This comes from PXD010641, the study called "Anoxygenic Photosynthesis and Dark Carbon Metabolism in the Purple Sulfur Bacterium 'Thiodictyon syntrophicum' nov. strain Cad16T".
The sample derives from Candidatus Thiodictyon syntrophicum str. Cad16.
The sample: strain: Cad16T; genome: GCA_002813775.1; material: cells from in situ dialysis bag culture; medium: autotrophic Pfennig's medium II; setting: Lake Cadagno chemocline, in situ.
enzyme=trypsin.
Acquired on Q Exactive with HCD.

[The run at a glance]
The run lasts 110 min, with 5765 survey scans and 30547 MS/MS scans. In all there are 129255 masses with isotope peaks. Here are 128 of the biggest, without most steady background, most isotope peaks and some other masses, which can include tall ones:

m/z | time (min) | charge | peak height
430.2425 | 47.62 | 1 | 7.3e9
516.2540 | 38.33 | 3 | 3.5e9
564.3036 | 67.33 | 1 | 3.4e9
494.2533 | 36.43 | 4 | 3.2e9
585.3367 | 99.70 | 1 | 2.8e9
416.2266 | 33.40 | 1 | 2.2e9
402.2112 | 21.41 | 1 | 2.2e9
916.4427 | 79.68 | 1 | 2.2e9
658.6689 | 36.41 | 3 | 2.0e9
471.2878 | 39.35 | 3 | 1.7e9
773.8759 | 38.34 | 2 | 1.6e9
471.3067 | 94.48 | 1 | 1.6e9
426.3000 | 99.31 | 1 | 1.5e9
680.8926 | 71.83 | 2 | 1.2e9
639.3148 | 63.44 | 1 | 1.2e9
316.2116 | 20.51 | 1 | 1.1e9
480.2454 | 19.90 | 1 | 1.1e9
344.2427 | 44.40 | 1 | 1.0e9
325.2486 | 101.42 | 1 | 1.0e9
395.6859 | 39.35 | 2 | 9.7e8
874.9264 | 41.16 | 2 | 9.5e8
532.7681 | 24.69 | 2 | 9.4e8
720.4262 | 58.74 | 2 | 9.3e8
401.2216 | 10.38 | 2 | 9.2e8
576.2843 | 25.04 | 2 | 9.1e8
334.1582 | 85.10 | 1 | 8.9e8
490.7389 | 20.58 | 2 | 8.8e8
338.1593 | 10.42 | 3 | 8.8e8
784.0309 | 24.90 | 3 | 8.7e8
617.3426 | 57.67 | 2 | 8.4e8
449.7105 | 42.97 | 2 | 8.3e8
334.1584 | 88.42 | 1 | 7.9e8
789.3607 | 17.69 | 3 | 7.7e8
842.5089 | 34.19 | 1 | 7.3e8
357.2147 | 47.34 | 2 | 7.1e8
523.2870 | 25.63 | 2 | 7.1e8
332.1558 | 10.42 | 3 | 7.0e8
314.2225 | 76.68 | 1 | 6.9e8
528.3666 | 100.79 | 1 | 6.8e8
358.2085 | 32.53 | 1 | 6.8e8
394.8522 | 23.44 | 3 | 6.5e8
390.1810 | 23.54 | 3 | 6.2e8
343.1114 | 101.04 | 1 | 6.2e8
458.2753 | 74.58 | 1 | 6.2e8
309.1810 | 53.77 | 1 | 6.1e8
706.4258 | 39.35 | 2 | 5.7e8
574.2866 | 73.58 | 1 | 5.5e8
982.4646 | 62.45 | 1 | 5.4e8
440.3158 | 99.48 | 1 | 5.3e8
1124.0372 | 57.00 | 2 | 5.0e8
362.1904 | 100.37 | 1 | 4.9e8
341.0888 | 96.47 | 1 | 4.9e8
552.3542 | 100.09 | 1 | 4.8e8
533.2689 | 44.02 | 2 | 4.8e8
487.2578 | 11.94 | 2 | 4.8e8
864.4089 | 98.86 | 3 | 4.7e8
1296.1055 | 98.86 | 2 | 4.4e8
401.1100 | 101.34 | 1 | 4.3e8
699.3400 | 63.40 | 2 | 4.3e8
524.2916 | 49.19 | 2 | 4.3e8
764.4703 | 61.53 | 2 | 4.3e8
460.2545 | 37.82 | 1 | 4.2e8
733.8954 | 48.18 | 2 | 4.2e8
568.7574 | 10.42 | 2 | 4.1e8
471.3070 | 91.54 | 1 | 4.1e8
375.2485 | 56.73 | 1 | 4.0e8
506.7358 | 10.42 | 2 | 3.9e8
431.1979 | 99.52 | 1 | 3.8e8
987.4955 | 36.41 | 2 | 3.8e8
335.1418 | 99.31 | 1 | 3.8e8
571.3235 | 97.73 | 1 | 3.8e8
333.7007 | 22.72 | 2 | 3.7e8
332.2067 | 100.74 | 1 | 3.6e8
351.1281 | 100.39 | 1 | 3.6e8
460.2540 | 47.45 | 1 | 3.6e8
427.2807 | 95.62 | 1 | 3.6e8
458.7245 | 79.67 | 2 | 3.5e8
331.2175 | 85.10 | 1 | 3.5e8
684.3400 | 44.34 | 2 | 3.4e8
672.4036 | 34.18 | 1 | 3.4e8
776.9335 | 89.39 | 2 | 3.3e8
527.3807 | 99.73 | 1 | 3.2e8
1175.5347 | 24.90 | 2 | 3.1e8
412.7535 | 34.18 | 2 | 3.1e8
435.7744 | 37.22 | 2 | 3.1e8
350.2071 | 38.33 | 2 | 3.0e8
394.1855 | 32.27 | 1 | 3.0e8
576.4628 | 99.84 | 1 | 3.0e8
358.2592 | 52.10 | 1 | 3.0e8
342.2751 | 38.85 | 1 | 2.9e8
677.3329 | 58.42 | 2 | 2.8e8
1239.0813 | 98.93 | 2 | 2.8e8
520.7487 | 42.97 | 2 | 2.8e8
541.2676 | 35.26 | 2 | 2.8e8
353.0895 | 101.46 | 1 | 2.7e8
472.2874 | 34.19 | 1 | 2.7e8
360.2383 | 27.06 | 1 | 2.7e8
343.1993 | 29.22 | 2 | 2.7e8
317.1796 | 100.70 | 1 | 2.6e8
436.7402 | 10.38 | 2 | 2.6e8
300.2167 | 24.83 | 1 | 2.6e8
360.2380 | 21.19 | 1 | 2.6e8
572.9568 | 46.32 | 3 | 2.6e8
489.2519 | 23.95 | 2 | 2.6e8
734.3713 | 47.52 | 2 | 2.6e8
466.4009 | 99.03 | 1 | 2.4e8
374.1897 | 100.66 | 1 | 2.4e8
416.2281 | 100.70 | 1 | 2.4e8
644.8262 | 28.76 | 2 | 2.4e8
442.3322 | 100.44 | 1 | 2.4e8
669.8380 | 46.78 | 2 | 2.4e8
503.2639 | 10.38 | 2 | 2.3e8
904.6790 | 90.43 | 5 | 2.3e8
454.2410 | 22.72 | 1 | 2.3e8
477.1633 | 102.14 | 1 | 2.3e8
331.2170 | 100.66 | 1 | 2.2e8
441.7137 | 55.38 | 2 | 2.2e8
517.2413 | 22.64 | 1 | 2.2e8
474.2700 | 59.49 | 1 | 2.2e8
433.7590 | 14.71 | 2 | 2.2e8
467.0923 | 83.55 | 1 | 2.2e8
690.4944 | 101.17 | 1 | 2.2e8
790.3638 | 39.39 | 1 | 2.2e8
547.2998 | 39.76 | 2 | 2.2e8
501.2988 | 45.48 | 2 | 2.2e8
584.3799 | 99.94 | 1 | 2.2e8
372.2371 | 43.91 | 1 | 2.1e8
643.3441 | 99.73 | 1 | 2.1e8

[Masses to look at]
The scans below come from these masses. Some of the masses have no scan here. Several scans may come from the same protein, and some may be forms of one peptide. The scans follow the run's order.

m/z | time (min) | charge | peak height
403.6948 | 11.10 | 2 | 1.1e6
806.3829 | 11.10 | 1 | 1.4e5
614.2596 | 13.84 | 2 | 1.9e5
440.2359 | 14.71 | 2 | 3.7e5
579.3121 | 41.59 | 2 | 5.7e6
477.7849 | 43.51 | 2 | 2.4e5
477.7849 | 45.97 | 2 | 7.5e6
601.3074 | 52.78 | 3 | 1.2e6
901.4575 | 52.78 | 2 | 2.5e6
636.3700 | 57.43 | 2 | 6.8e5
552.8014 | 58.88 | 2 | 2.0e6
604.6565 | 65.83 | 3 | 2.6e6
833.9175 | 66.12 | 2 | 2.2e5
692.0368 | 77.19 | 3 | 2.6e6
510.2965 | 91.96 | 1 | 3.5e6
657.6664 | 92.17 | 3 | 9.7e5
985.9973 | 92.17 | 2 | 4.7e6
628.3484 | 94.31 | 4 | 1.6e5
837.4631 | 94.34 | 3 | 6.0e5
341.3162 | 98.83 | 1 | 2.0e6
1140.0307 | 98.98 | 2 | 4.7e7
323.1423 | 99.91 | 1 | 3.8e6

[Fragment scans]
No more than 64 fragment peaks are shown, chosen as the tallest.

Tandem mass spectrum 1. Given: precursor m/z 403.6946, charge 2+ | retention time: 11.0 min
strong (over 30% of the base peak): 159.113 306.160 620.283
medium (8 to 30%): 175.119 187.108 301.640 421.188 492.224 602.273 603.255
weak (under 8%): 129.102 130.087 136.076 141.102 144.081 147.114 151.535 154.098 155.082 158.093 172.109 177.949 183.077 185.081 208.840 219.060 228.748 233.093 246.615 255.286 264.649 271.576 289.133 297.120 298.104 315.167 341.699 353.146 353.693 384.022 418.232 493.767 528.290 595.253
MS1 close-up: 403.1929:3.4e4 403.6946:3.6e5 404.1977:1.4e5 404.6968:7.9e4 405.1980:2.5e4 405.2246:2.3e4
Candidates, best first:
1. SVQADMR | 0.99
Fragment annotation: 158.093 is y1-NH3; 159.113 is a2; 175.119 is y1; 187.108 is b2; 246.615 is y4++; 289.133 is y2-NH3; 301.640 is y5-H2O++; 306.160 is y2; 315.167 is b3; 421.188 is y3; 492.224 is y4; 602.273 is y5-H2O; 603.255 is y5-NH3; 620.283 is y5

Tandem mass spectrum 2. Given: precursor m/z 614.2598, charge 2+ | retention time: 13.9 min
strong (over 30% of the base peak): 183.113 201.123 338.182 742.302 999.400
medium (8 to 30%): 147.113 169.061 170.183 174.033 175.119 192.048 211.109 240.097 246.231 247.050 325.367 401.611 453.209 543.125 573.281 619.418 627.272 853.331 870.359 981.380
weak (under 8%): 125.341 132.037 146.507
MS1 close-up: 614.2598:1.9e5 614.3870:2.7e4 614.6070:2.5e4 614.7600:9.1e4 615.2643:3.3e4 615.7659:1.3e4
Candidates, best first:
1. EVEQDSSDYR | 0.99
Fragment annotation: 175.119 is y1; 201.123 is a2; 211.109 is b2-H2O; 338.182 is y2; 453.209 is y3; 627.272 is y5; 742.302 is y6; 853.331 is y7-NH3; 870.359 is y7; 999.400 is y8

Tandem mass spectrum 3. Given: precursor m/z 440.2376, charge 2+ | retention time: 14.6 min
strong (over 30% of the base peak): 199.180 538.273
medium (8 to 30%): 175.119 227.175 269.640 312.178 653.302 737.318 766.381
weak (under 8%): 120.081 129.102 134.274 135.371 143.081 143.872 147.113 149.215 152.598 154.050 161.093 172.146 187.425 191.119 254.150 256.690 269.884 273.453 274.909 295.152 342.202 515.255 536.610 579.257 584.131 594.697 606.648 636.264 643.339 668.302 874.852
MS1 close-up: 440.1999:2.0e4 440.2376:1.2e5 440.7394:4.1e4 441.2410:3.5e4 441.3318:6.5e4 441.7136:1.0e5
Candidates, best first:
1. LLDPEHR | 0.99
Fragment annotation: 175.119 is y1; 199.180 is a2; 227.175 is b2; 269.640 is y4++; 295.152 is y2-NH3; 312.178 is y2; 342.202 is b3; 538.273 is y4; 653.302 is y5; 766.381 is y6

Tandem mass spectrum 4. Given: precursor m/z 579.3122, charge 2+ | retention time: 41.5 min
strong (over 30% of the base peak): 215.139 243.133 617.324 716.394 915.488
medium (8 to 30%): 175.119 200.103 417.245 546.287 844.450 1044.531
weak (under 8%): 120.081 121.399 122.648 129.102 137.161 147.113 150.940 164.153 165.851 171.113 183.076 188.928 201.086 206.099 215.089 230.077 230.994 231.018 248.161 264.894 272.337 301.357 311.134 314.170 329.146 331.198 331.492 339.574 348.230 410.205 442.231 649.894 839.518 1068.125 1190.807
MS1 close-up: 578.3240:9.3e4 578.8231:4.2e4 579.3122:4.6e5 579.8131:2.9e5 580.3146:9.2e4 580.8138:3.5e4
Candidates, best first:
1. LEAQVAELER | 0.99
Fragment annotation: 171.113 is VA internal; 175.119 is y1; 183.076 is EA-H2O internal; 200.103 is AQ internal; 201.086 is EA internal; 215.139 is a2; 243.133 is b2; 311.134 is EAQ-H2O internal; 314.170 is b3; 329.146 is EAQ internal; 417.245 is y3; 442.231 is b4; 546.287 is y4; 617.324 is y5; 716.394 is y6; 844.450 is y7; 915.488 is y8; 1044.531 is y9

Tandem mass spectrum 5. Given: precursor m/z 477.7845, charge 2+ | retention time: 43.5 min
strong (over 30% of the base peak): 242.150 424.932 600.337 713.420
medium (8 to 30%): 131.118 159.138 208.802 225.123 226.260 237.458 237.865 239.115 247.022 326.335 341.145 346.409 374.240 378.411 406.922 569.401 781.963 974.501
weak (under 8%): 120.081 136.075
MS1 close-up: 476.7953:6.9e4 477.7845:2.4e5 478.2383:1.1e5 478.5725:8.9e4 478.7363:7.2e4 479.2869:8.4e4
Candidates, best first:
1. LAGALPDGLK | 0.45
2. something unlisted | 0.55
Fragment annotation: 242.150 is b3; 713.420 is y7

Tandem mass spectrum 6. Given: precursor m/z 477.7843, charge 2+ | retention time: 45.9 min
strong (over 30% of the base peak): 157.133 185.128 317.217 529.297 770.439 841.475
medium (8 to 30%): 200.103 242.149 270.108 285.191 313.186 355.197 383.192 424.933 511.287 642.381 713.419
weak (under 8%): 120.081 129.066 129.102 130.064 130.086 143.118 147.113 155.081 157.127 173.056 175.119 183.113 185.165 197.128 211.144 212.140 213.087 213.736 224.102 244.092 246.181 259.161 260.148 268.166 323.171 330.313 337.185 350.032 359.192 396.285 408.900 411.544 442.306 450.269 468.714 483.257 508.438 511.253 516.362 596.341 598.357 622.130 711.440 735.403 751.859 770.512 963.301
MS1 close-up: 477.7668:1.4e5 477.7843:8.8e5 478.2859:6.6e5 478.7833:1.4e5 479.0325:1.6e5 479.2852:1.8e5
Candidates, best first:
1. LAGALPDGLK | 0.99
Fragment annotation: 129.066 is AG internal; 129.102 is y1-H2O; 130.086 is y1-NH3; 147.113 is y1; 157.133 is a2; 173.056 is DG internal; 185.128 is b2; 200.103 is AGA internal; 211.144 is LP internal; 213.087 is PD internal; 242.149 is b3; 270.108 is PDG internal; 285.191 is a4; 313.186 is b4; 317.217 is y3; 383.192 is LPDG internal; 511.287 is y5-H2O; 529.297 is y5; 642.381 is y6; 713.419 is y7; 770.439 is y8; 841.475 is y9

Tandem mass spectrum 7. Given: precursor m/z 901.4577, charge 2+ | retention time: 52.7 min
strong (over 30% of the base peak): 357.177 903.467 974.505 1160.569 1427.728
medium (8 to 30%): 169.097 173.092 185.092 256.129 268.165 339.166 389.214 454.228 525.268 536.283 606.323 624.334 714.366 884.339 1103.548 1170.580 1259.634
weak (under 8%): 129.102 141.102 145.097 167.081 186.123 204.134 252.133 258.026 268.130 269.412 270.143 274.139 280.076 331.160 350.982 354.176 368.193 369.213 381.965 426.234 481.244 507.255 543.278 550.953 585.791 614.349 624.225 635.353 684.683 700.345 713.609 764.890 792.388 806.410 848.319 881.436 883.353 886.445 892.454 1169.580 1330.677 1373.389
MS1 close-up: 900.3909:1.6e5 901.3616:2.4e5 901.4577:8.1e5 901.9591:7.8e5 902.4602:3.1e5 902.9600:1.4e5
Candidates, best first:
1. TATTPAVGEAPGNVFGQGK | 0.99
Fragment annotation: 129.102 is y1-H2O; 141.102 is PA-CO internal; 145.097 is a2; 169.097 is PA internal; 173.092 is b2; 186.123 is y2-H2O; 204.134 is y2; 252.133 is TPA-H2O internal; 256.129 is b3-H2O; 268.165 is PAV internal; 270.143 is TPA internal; 274.139 is b3; 357.177 is b4-H2O; 368.193 is PGNV internal; 369.213 is TPAV internal; 389.214 is y4; 454.228 is b5-H2O; 525.268 is b6-H2O; 536.283 is y5; 543.278 is b6; 624.334 is b7-H2O; 635.353 is y6; 714.366 is y15++; 764.890 is y16++; 806.410 is y8; 881.436 is b10-H2O; 886.445 is y9-NH3; 892.454 is prec-H2O++; 903.467 is y9; 974.505 is y10; 1103.548 is y11; 1160.569 is y12; 1259.634 is y13; 1330.677 is y14; 1427.728 is y15

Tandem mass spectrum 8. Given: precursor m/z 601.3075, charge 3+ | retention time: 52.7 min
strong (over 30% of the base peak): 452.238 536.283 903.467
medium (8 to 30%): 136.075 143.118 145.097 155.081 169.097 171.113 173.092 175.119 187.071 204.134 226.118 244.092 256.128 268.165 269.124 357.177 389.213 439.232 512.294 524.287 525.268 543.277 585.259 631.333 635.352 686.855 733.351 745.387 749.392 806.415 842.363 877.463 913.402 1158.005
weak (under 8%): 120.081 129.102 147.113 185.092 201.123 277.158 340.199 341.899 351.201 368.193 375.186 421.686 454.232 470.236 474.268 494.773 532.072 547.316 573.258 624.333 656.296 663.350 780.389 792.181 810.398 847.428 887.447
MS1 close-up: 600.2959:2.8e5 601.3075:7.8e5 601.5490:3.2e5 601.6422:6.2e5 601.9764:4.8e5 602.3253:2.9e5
Same neutral mass as scan 7, in a different charge state and at about the same time. Shared peaks include scan 7's b2, b6, y2, y4, y5, y6, y8 and y9.
Candidates, best first:
1. TATTPAVGEAPGNVFGQGK | 0.99
Fragment annotation: 120.081 is immonium F; 129.102 is y1-H2O; 143.118 is AV-CO internal; 145.097 is a2; 147.113 is y1; 155.081 is b2-H2O; 169.097 is PA internal; 171.113 is AV internal; 173.092 is b2; 187.071 is GE internal; 204.134 is y2; 226.118 is APG internal; 256.128 is b3-H2O; 268.165 is PAV internal; 269.124 is PGN internal; 357.177 is b4-H2O; 368.193 is PGNV internal; 375.186 is b4; 389.213 is y4; 452.238 is y9++; 454.232 is b5-H2O; 525.268 is b6-H2O; 536.283 is y5; 543.277 is b6; 624.333 is b7-H2O; 635.352 is y6; 749.392 is y7; 806.415 is y8; 810.398 is b9-H2O; 903.467 is y9

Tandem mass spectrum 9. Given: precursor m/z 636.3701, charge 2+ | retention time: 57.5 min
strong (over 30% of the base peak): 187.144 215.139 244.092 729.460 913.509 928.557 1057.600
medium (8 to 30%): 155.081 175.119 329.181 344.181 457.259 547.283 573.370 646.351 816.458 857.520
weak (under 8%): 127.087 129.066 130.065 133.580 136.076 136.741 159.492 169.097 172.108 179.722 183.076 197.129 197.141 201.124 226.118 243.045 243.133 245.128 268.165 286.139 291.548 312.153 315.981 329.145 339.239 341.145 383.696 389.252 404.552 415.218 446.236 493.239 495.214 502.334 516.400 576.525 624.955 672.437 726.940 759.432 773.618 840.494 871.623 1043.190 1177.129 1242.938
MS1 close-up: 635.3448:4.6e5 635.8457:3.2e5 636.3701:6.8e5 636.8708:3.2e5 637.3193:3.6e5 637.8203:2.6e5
Candidates, best first:
1. TIEAQGVALTLR | 0.99
Fragment annotation: 175.119 is y1; 187.144 is a2; 197.129 is b2-H2O; 215.139 is b2; 243.133 is IE internal; 329.145 is EAQ internal; 344.181 is b3; 389.252 is y3; 415.218 is b4; 502.334 is y4; 573.370 is y5; 672.437 is y6; 729.460 is y7; 840.494 is y8-NH3; 857.520 is y8; 928.557 is y9; 1057.600 is y10
Probably co-isolated: AGDLPGLVTAAER, 2+, precursor 635.34. Ions: 129.066 is b2; 244.092 is b3; 446.236 is y4; 547.283 is y5; 646.351 is y6; 759.432 is y7; 816.458 is y8; 913.509 is y9

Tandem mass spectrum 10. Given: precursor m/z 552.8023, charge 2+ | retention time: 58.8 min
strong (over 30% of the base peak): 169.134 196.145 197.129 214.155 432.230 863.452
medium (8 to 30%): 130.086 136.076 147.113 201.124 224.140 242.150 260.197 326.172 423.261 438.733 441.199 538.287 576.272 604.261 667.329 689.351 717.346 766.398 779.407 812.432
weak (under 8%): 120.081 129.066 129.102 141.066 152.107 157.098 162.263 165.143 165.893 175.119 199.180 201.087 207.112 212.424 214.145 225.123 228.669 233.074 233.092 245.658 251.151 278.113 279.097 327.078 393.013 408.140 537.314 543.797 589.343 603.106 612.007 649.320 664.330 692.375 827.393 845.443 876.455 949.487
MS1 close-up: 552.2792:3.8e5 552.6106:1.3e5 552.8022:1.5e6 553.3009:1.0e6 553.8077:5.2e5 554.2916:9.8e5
Candidates, best first:
1. QLPVEDYLK | 0.99
Fragment annotation: 129.102 is y1-H2O; 130.086 is y1-NH3; 136.076 is immonium Y; 147.113 is y1; 169.134 is PV-CO internal; 197.129 is PV internal; 214.155 is a2; 224.140 is b2-H2O; 225.123 is b2-NH3; 242.150 is b2; 260.197 is y2; 279.097 is DY internal; 326.172 is PVE internal; 408.140 is EDY internal; 423.261 is y3; 432.230 is y7++; 441.199 is PVED internal; 538.287 is y4; 543.797 is prec-H2O++; 604.261 is PVEDY internal; 649.320 is y5-H2O; 664.330 is b6-H2O; 667.329 is y5; 717.346 is PVEDYL internal; 766.398 is y6; 827.393 is b7-H2O; 845.443 is y7-H2O; 863.452 is y7

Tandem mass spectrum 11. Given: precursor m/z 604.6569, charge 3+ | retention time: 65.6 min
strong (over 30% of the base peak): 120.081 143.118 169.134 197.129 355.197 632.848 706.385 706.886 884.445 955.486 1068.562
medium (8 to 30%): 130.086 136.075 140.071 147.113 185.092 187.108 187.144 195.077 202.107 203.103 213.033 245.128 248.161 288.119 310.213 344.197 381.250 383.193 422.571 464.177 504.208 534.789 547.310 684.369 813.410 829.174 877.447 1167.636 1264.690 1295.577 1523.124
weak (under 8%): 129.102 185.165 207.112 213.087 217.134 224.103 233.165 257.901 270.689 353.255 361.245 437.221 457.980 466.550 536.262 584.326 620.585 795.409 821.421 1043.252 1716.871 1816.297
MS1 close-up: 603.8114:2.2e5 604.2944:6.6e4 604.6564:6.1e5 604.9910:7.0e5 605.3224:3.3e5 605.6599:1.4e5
Candidates, best first:
1. ETGIFPVIAAEHGELTK | 0.99
Fragment annotation: 120.081 is immonium F; 129.102 is y1-H2O; 130.086 is y1-NH3; 147.113 is y1; 169.134 is PV-CO internal; 197.129 is PV internal; 203.103 is a2; 213.087 is b2-H2O; 217.134 is FP-CO internal; 245.128 is FP internal; 248.161 is y2; 288.119 is b3; 310.213 is PVI internal; 344.197 is FPV internal; 361.245 is y3; 381.250 is PVIA internal; 383.193 is b4-H2O; 534.789 is y10++; 547.310 is y5; 584.326 is y11++; 632.848 is y12++; 684.369 is y6; 706.385 is y13++; 706.886 is y13++ iso1; 813.410 is y7; 884.445 is y8; 955.486 is y9; 1068.562 is y10; 1167.636 is y11; 1264.690 is y12

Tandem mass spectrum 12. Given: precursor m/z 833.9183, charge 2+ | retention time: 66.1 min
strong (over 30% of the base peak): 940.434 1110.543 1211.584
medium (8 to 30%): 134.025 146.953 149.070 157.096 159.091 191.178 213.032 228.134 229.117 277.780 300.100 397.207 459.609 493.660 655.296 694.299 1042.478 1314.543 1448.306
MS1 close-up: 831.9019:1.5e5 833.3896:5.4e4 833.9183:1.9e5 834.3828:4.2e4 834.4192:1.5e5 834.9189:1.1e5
Candidates, best first:
1. IDVQTGIFVSDESTR | 0.90
Fragment annotation: 228.134 is VQ internal; 229.117 is b2; 694.299 is y6; 940.434 is y8; 1110.543 is y10; 1211.584 is y11

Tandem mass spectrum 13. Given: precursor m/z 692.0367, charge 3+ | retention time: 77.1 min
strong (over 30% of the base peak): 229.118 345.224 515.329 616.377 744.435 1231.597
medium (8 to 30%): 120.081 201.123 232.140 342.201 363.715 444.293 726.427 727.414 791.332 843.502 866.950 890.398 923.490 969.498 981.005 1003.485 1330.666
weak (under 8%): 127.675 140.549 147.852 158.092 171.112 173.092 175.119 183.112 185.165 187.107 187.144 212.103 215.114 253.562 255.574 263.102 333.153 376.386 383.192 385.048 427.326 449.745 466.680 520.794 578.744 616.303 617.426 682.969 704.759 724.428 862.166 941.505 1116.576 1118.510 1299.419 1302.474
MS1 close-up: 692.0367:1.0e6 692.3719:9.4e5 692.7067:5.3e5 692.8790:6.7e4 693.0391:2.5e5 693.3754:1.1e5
Candidates, best first:
1. LDLVNREEFDVQTAVLGR | 0.99
Fragment annotation: 120.081 is immonium F; 158.092 is y1-NH3; 171.112 is AV internal; 173.092 is TA internal; 175.119 is y1; 201.123 is a2; 215.114 is y2-NH3; 229.118 is b2; 232.140 is y2; 263.102 is FD internal; 342.201 is b3; 345.224 is y3; 363.715 is y7-H2O++; 444.293 is y4; 515.329 is y5; 616.303 is b10++; 616.377 is y6; 726.427 is y7-H2O; 727.414 is y7-NH3; 744.435 is y7; 843.502 is y8; 866.950 is y15++; 923.490 is y16++; 941.505 is y9-NH3; 969.498 is b8; 981.005 is y17++; 1116.576 is b9; 1231.597 is b10; 1330.666 is b11

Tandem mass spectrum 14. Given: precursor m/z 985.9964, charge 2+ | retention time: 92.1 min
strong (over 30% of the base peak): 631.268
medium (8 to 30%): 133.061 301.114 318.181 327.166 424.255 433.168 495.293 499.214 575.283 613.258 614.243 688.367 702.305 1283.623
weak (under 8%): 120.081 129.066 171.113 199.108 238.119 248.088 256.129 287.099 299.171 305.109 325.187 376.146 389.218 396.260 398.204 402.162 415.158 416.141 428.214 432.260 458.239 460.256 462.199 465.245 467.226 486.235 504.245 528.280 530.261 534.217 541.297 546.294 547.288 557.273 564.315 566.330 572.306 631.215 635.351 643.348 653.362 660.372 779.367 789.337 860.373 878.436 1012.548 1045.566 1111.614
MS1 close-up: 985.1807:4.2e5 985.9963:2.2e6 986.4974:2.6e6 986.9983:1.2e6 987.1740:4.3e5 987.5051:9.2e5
Candidates, best first:
1. FGLIDAAPVGAVASAPTGAGDN | 0.99
Fragment annotation: 120.081 is immonium F; 129.066 is GA internal; 133.061 is y1; 171.113 is GL internal; 199.108 is PT internal; 238.119 is SAP-H2O internal; 248.088 is y2; 256.129 is SAP internal; 287.099 is y3-H2O; 299.171 is GAVA internal; 301.114 is GAGD internal; 305.109 is y3; 318.181 is b3; 325.187 is APVG internal; 327.166 is ASAP internal; 376.146 is y4; 415.158 is y5-H2O; 416.141 is y5-NH3; 424.255 is PVGAV internal; 433.168 is y5; 495.293 is PVGAVA internal; 499.214 is PTGAGD internal; 528.280 is b5-H2O; 534.217 is y6; 546.294 is b5; 613.258 is y7-H2O; 614.243 is y7-NH3; 631.268 is y7; 660.372 is a7; 688.367 is b7; 702.305 is y8; 789.337 is y9; 860.373 is y10; 1012.548 is b11; 1111.614 is b12; 1283.623 is y15

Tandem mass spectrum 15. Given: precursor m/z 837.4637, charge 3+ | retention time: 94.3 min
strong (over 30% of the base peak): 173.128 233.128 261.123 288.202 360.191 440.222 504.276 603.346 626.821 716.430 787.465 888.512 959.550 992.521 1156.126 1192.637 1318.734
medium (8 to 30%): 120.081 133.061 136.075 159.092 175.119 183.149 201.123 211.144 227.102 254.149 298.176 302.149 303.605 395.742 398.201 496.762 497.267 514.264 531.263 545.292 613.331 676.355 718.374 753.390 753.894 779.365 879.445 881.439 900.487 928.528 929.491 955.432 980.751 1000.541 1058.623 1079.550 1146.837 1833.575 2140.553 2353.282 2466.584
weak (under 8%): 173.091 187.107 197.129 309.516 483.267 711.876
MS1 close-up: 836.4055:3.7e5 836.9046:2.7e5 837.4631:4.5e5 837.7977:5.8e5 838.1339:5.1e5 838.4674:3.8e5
Candidates, best first:
1. SLPLIAM(ox)AHEIPYVATAIVSELR | 0.99
Fragment annotation: 136.075 is immonium Y; 173.091 is AT internal; 173.128 is a2; 175.119 is y1; 183.149 is LP-CO internal; 187.107 is VS internal; 201.123 is b2; 211.144 is LP internal; 233.128 is PY-CO internal; 261.123 is PY internal; 288.202 is y2; 298.176 is b3; 360.191 is PYV internal; 504.276 is y4; 603.346 is y5; 716.430 is y6; 787.465 is y7; 888.512 is y8; 959.550 is y9; 1058.623 is y10; 1079.550 is b10; 1192.637 is b11; 1318.734 is y12

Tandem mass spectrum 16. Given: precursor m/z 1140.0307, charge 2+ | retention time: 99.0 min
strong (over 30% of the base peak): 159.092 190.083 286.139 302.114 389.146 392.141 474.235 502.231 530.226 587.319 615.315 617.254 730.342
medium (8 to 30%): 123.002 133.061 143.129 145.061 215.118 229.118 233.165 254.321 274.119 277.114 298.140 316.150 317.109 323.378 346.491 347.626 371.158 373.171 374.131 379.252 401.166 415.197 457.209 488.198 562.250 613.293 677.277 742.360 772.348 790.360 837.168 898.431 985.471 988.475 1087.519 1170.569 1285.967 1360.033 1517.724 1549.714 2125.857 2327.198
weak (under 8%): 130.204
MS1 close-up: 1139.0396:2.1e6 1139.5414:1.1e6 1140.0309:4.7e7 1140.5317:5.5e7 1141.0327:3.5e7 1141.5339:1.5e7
Candidates, best first: none found

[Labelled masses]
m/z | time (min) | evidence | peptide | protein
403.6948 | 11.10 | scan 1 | SVQADMR | Pyruvate ferredoxin oxidoreductase (A0A2K8U567)
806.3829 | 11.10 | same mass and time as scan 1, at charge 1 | SVQADMR | Pyruvate ferredoxin oxidoreductase (A0A2K8U567)
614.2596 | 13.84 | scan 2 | EVEQDSSDYR | Uncharacterized protein (A0A2K8U5E7)
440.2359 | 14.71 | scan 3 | LLDPEHR | Pyruvate ferredoxin oxidoreductase (A0A2K8U567)
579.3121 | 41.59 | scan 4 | LEAQVAELER | ubiK
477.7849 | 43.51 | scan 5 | LAGALPDGLK (only a guess) | ubiK, if the peptide is right
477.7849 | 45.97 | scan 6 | LAGALPDGLK | ubiK
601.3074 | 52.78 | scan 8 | TATTPAVGEAPGNVFGQGK | Pyruvate ferredoxin oxidoreductase (A0A2K8U567)
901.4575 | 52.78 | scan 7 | TATTPAVGEAPGNVFGQGK | Pyruvate ferredoxin oxidoreductase (A0A2K8U567)
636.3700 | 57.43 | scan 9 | TIEAQGVALTLR | Uncharacterized protein (A0A2K8U5E7)
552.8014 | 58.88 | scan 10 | QLPVEDYLK | Pyruvate ferredoxin oxidoreductase (A0A2K8U567)
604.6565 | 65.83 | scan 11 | ETGIFPVIAAEHGELTK | Pyruvate ferredoxin oxidoreductase (A0A2K8U567)
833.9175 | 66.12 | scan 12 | IDVQTGIFVSDESTR | Uncharacterized protein (A0A2K8U5E7)
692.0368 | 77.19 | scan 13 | LDLVNREEFDVQTAVLGR | ubiK
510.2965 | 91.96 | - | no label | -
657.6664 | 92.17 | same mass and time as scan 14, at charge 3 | FGLIDAAPVGAVASAPTGAGDN | Pyruvate ferredoxin oxidoreductase (A0A2K8U567)
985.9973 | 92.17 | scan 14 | FGLIDAAPVGAVASAPTGAGDN | Pyruvate ferredoxin oxidoreductase (A0A2K8U567)
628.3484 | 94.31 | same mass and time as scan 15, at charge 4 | SLPLIAM(ox)AHEIPYVATAIVSELR | Pyruvate ferredoxin oxidoreductase (A0A2K8U567)
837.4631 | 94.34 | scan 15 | SLPLIAM(ox)AHEIPYVATAIVSELR | Pyruvate ferredoxin oxidoreductase (A0A2K8U567)
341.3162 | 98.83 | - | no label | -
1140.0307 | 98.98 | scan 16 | no label | -
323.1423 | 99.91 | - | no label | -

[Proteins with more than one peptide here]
- Scans 1, 3, 7, 8, 10, 11, 14 and 15: 7 peptides of Pyruvate ferredoxin oxidoreductase (THSYN_07085, A0A2K8U567, Candidatus Thiodictyon). These scans cover residues 20-33, 177-218, 262-278, 285-293 and 325-346 of its 346 residues.
- Scans 2, 9 and 12: 3 peptides of Uncharacterized protein (THSYN_07290, A0A2K8U5E7, Candidatus Thiodictyon). These scans cover residues 219-230, 242-256 and 662-671 of its 710 residues.
- Scans 4, 6 and 13: 3 peptides of Ubiquinone biosynthesis accessory factor UbiK (ubiK, A0A2K8U3E3, Candidatus Thiodictyon). These scans cover residues 14-23, 44-61 and 69-78 of its 88 residues. Scan 5 may belong here too.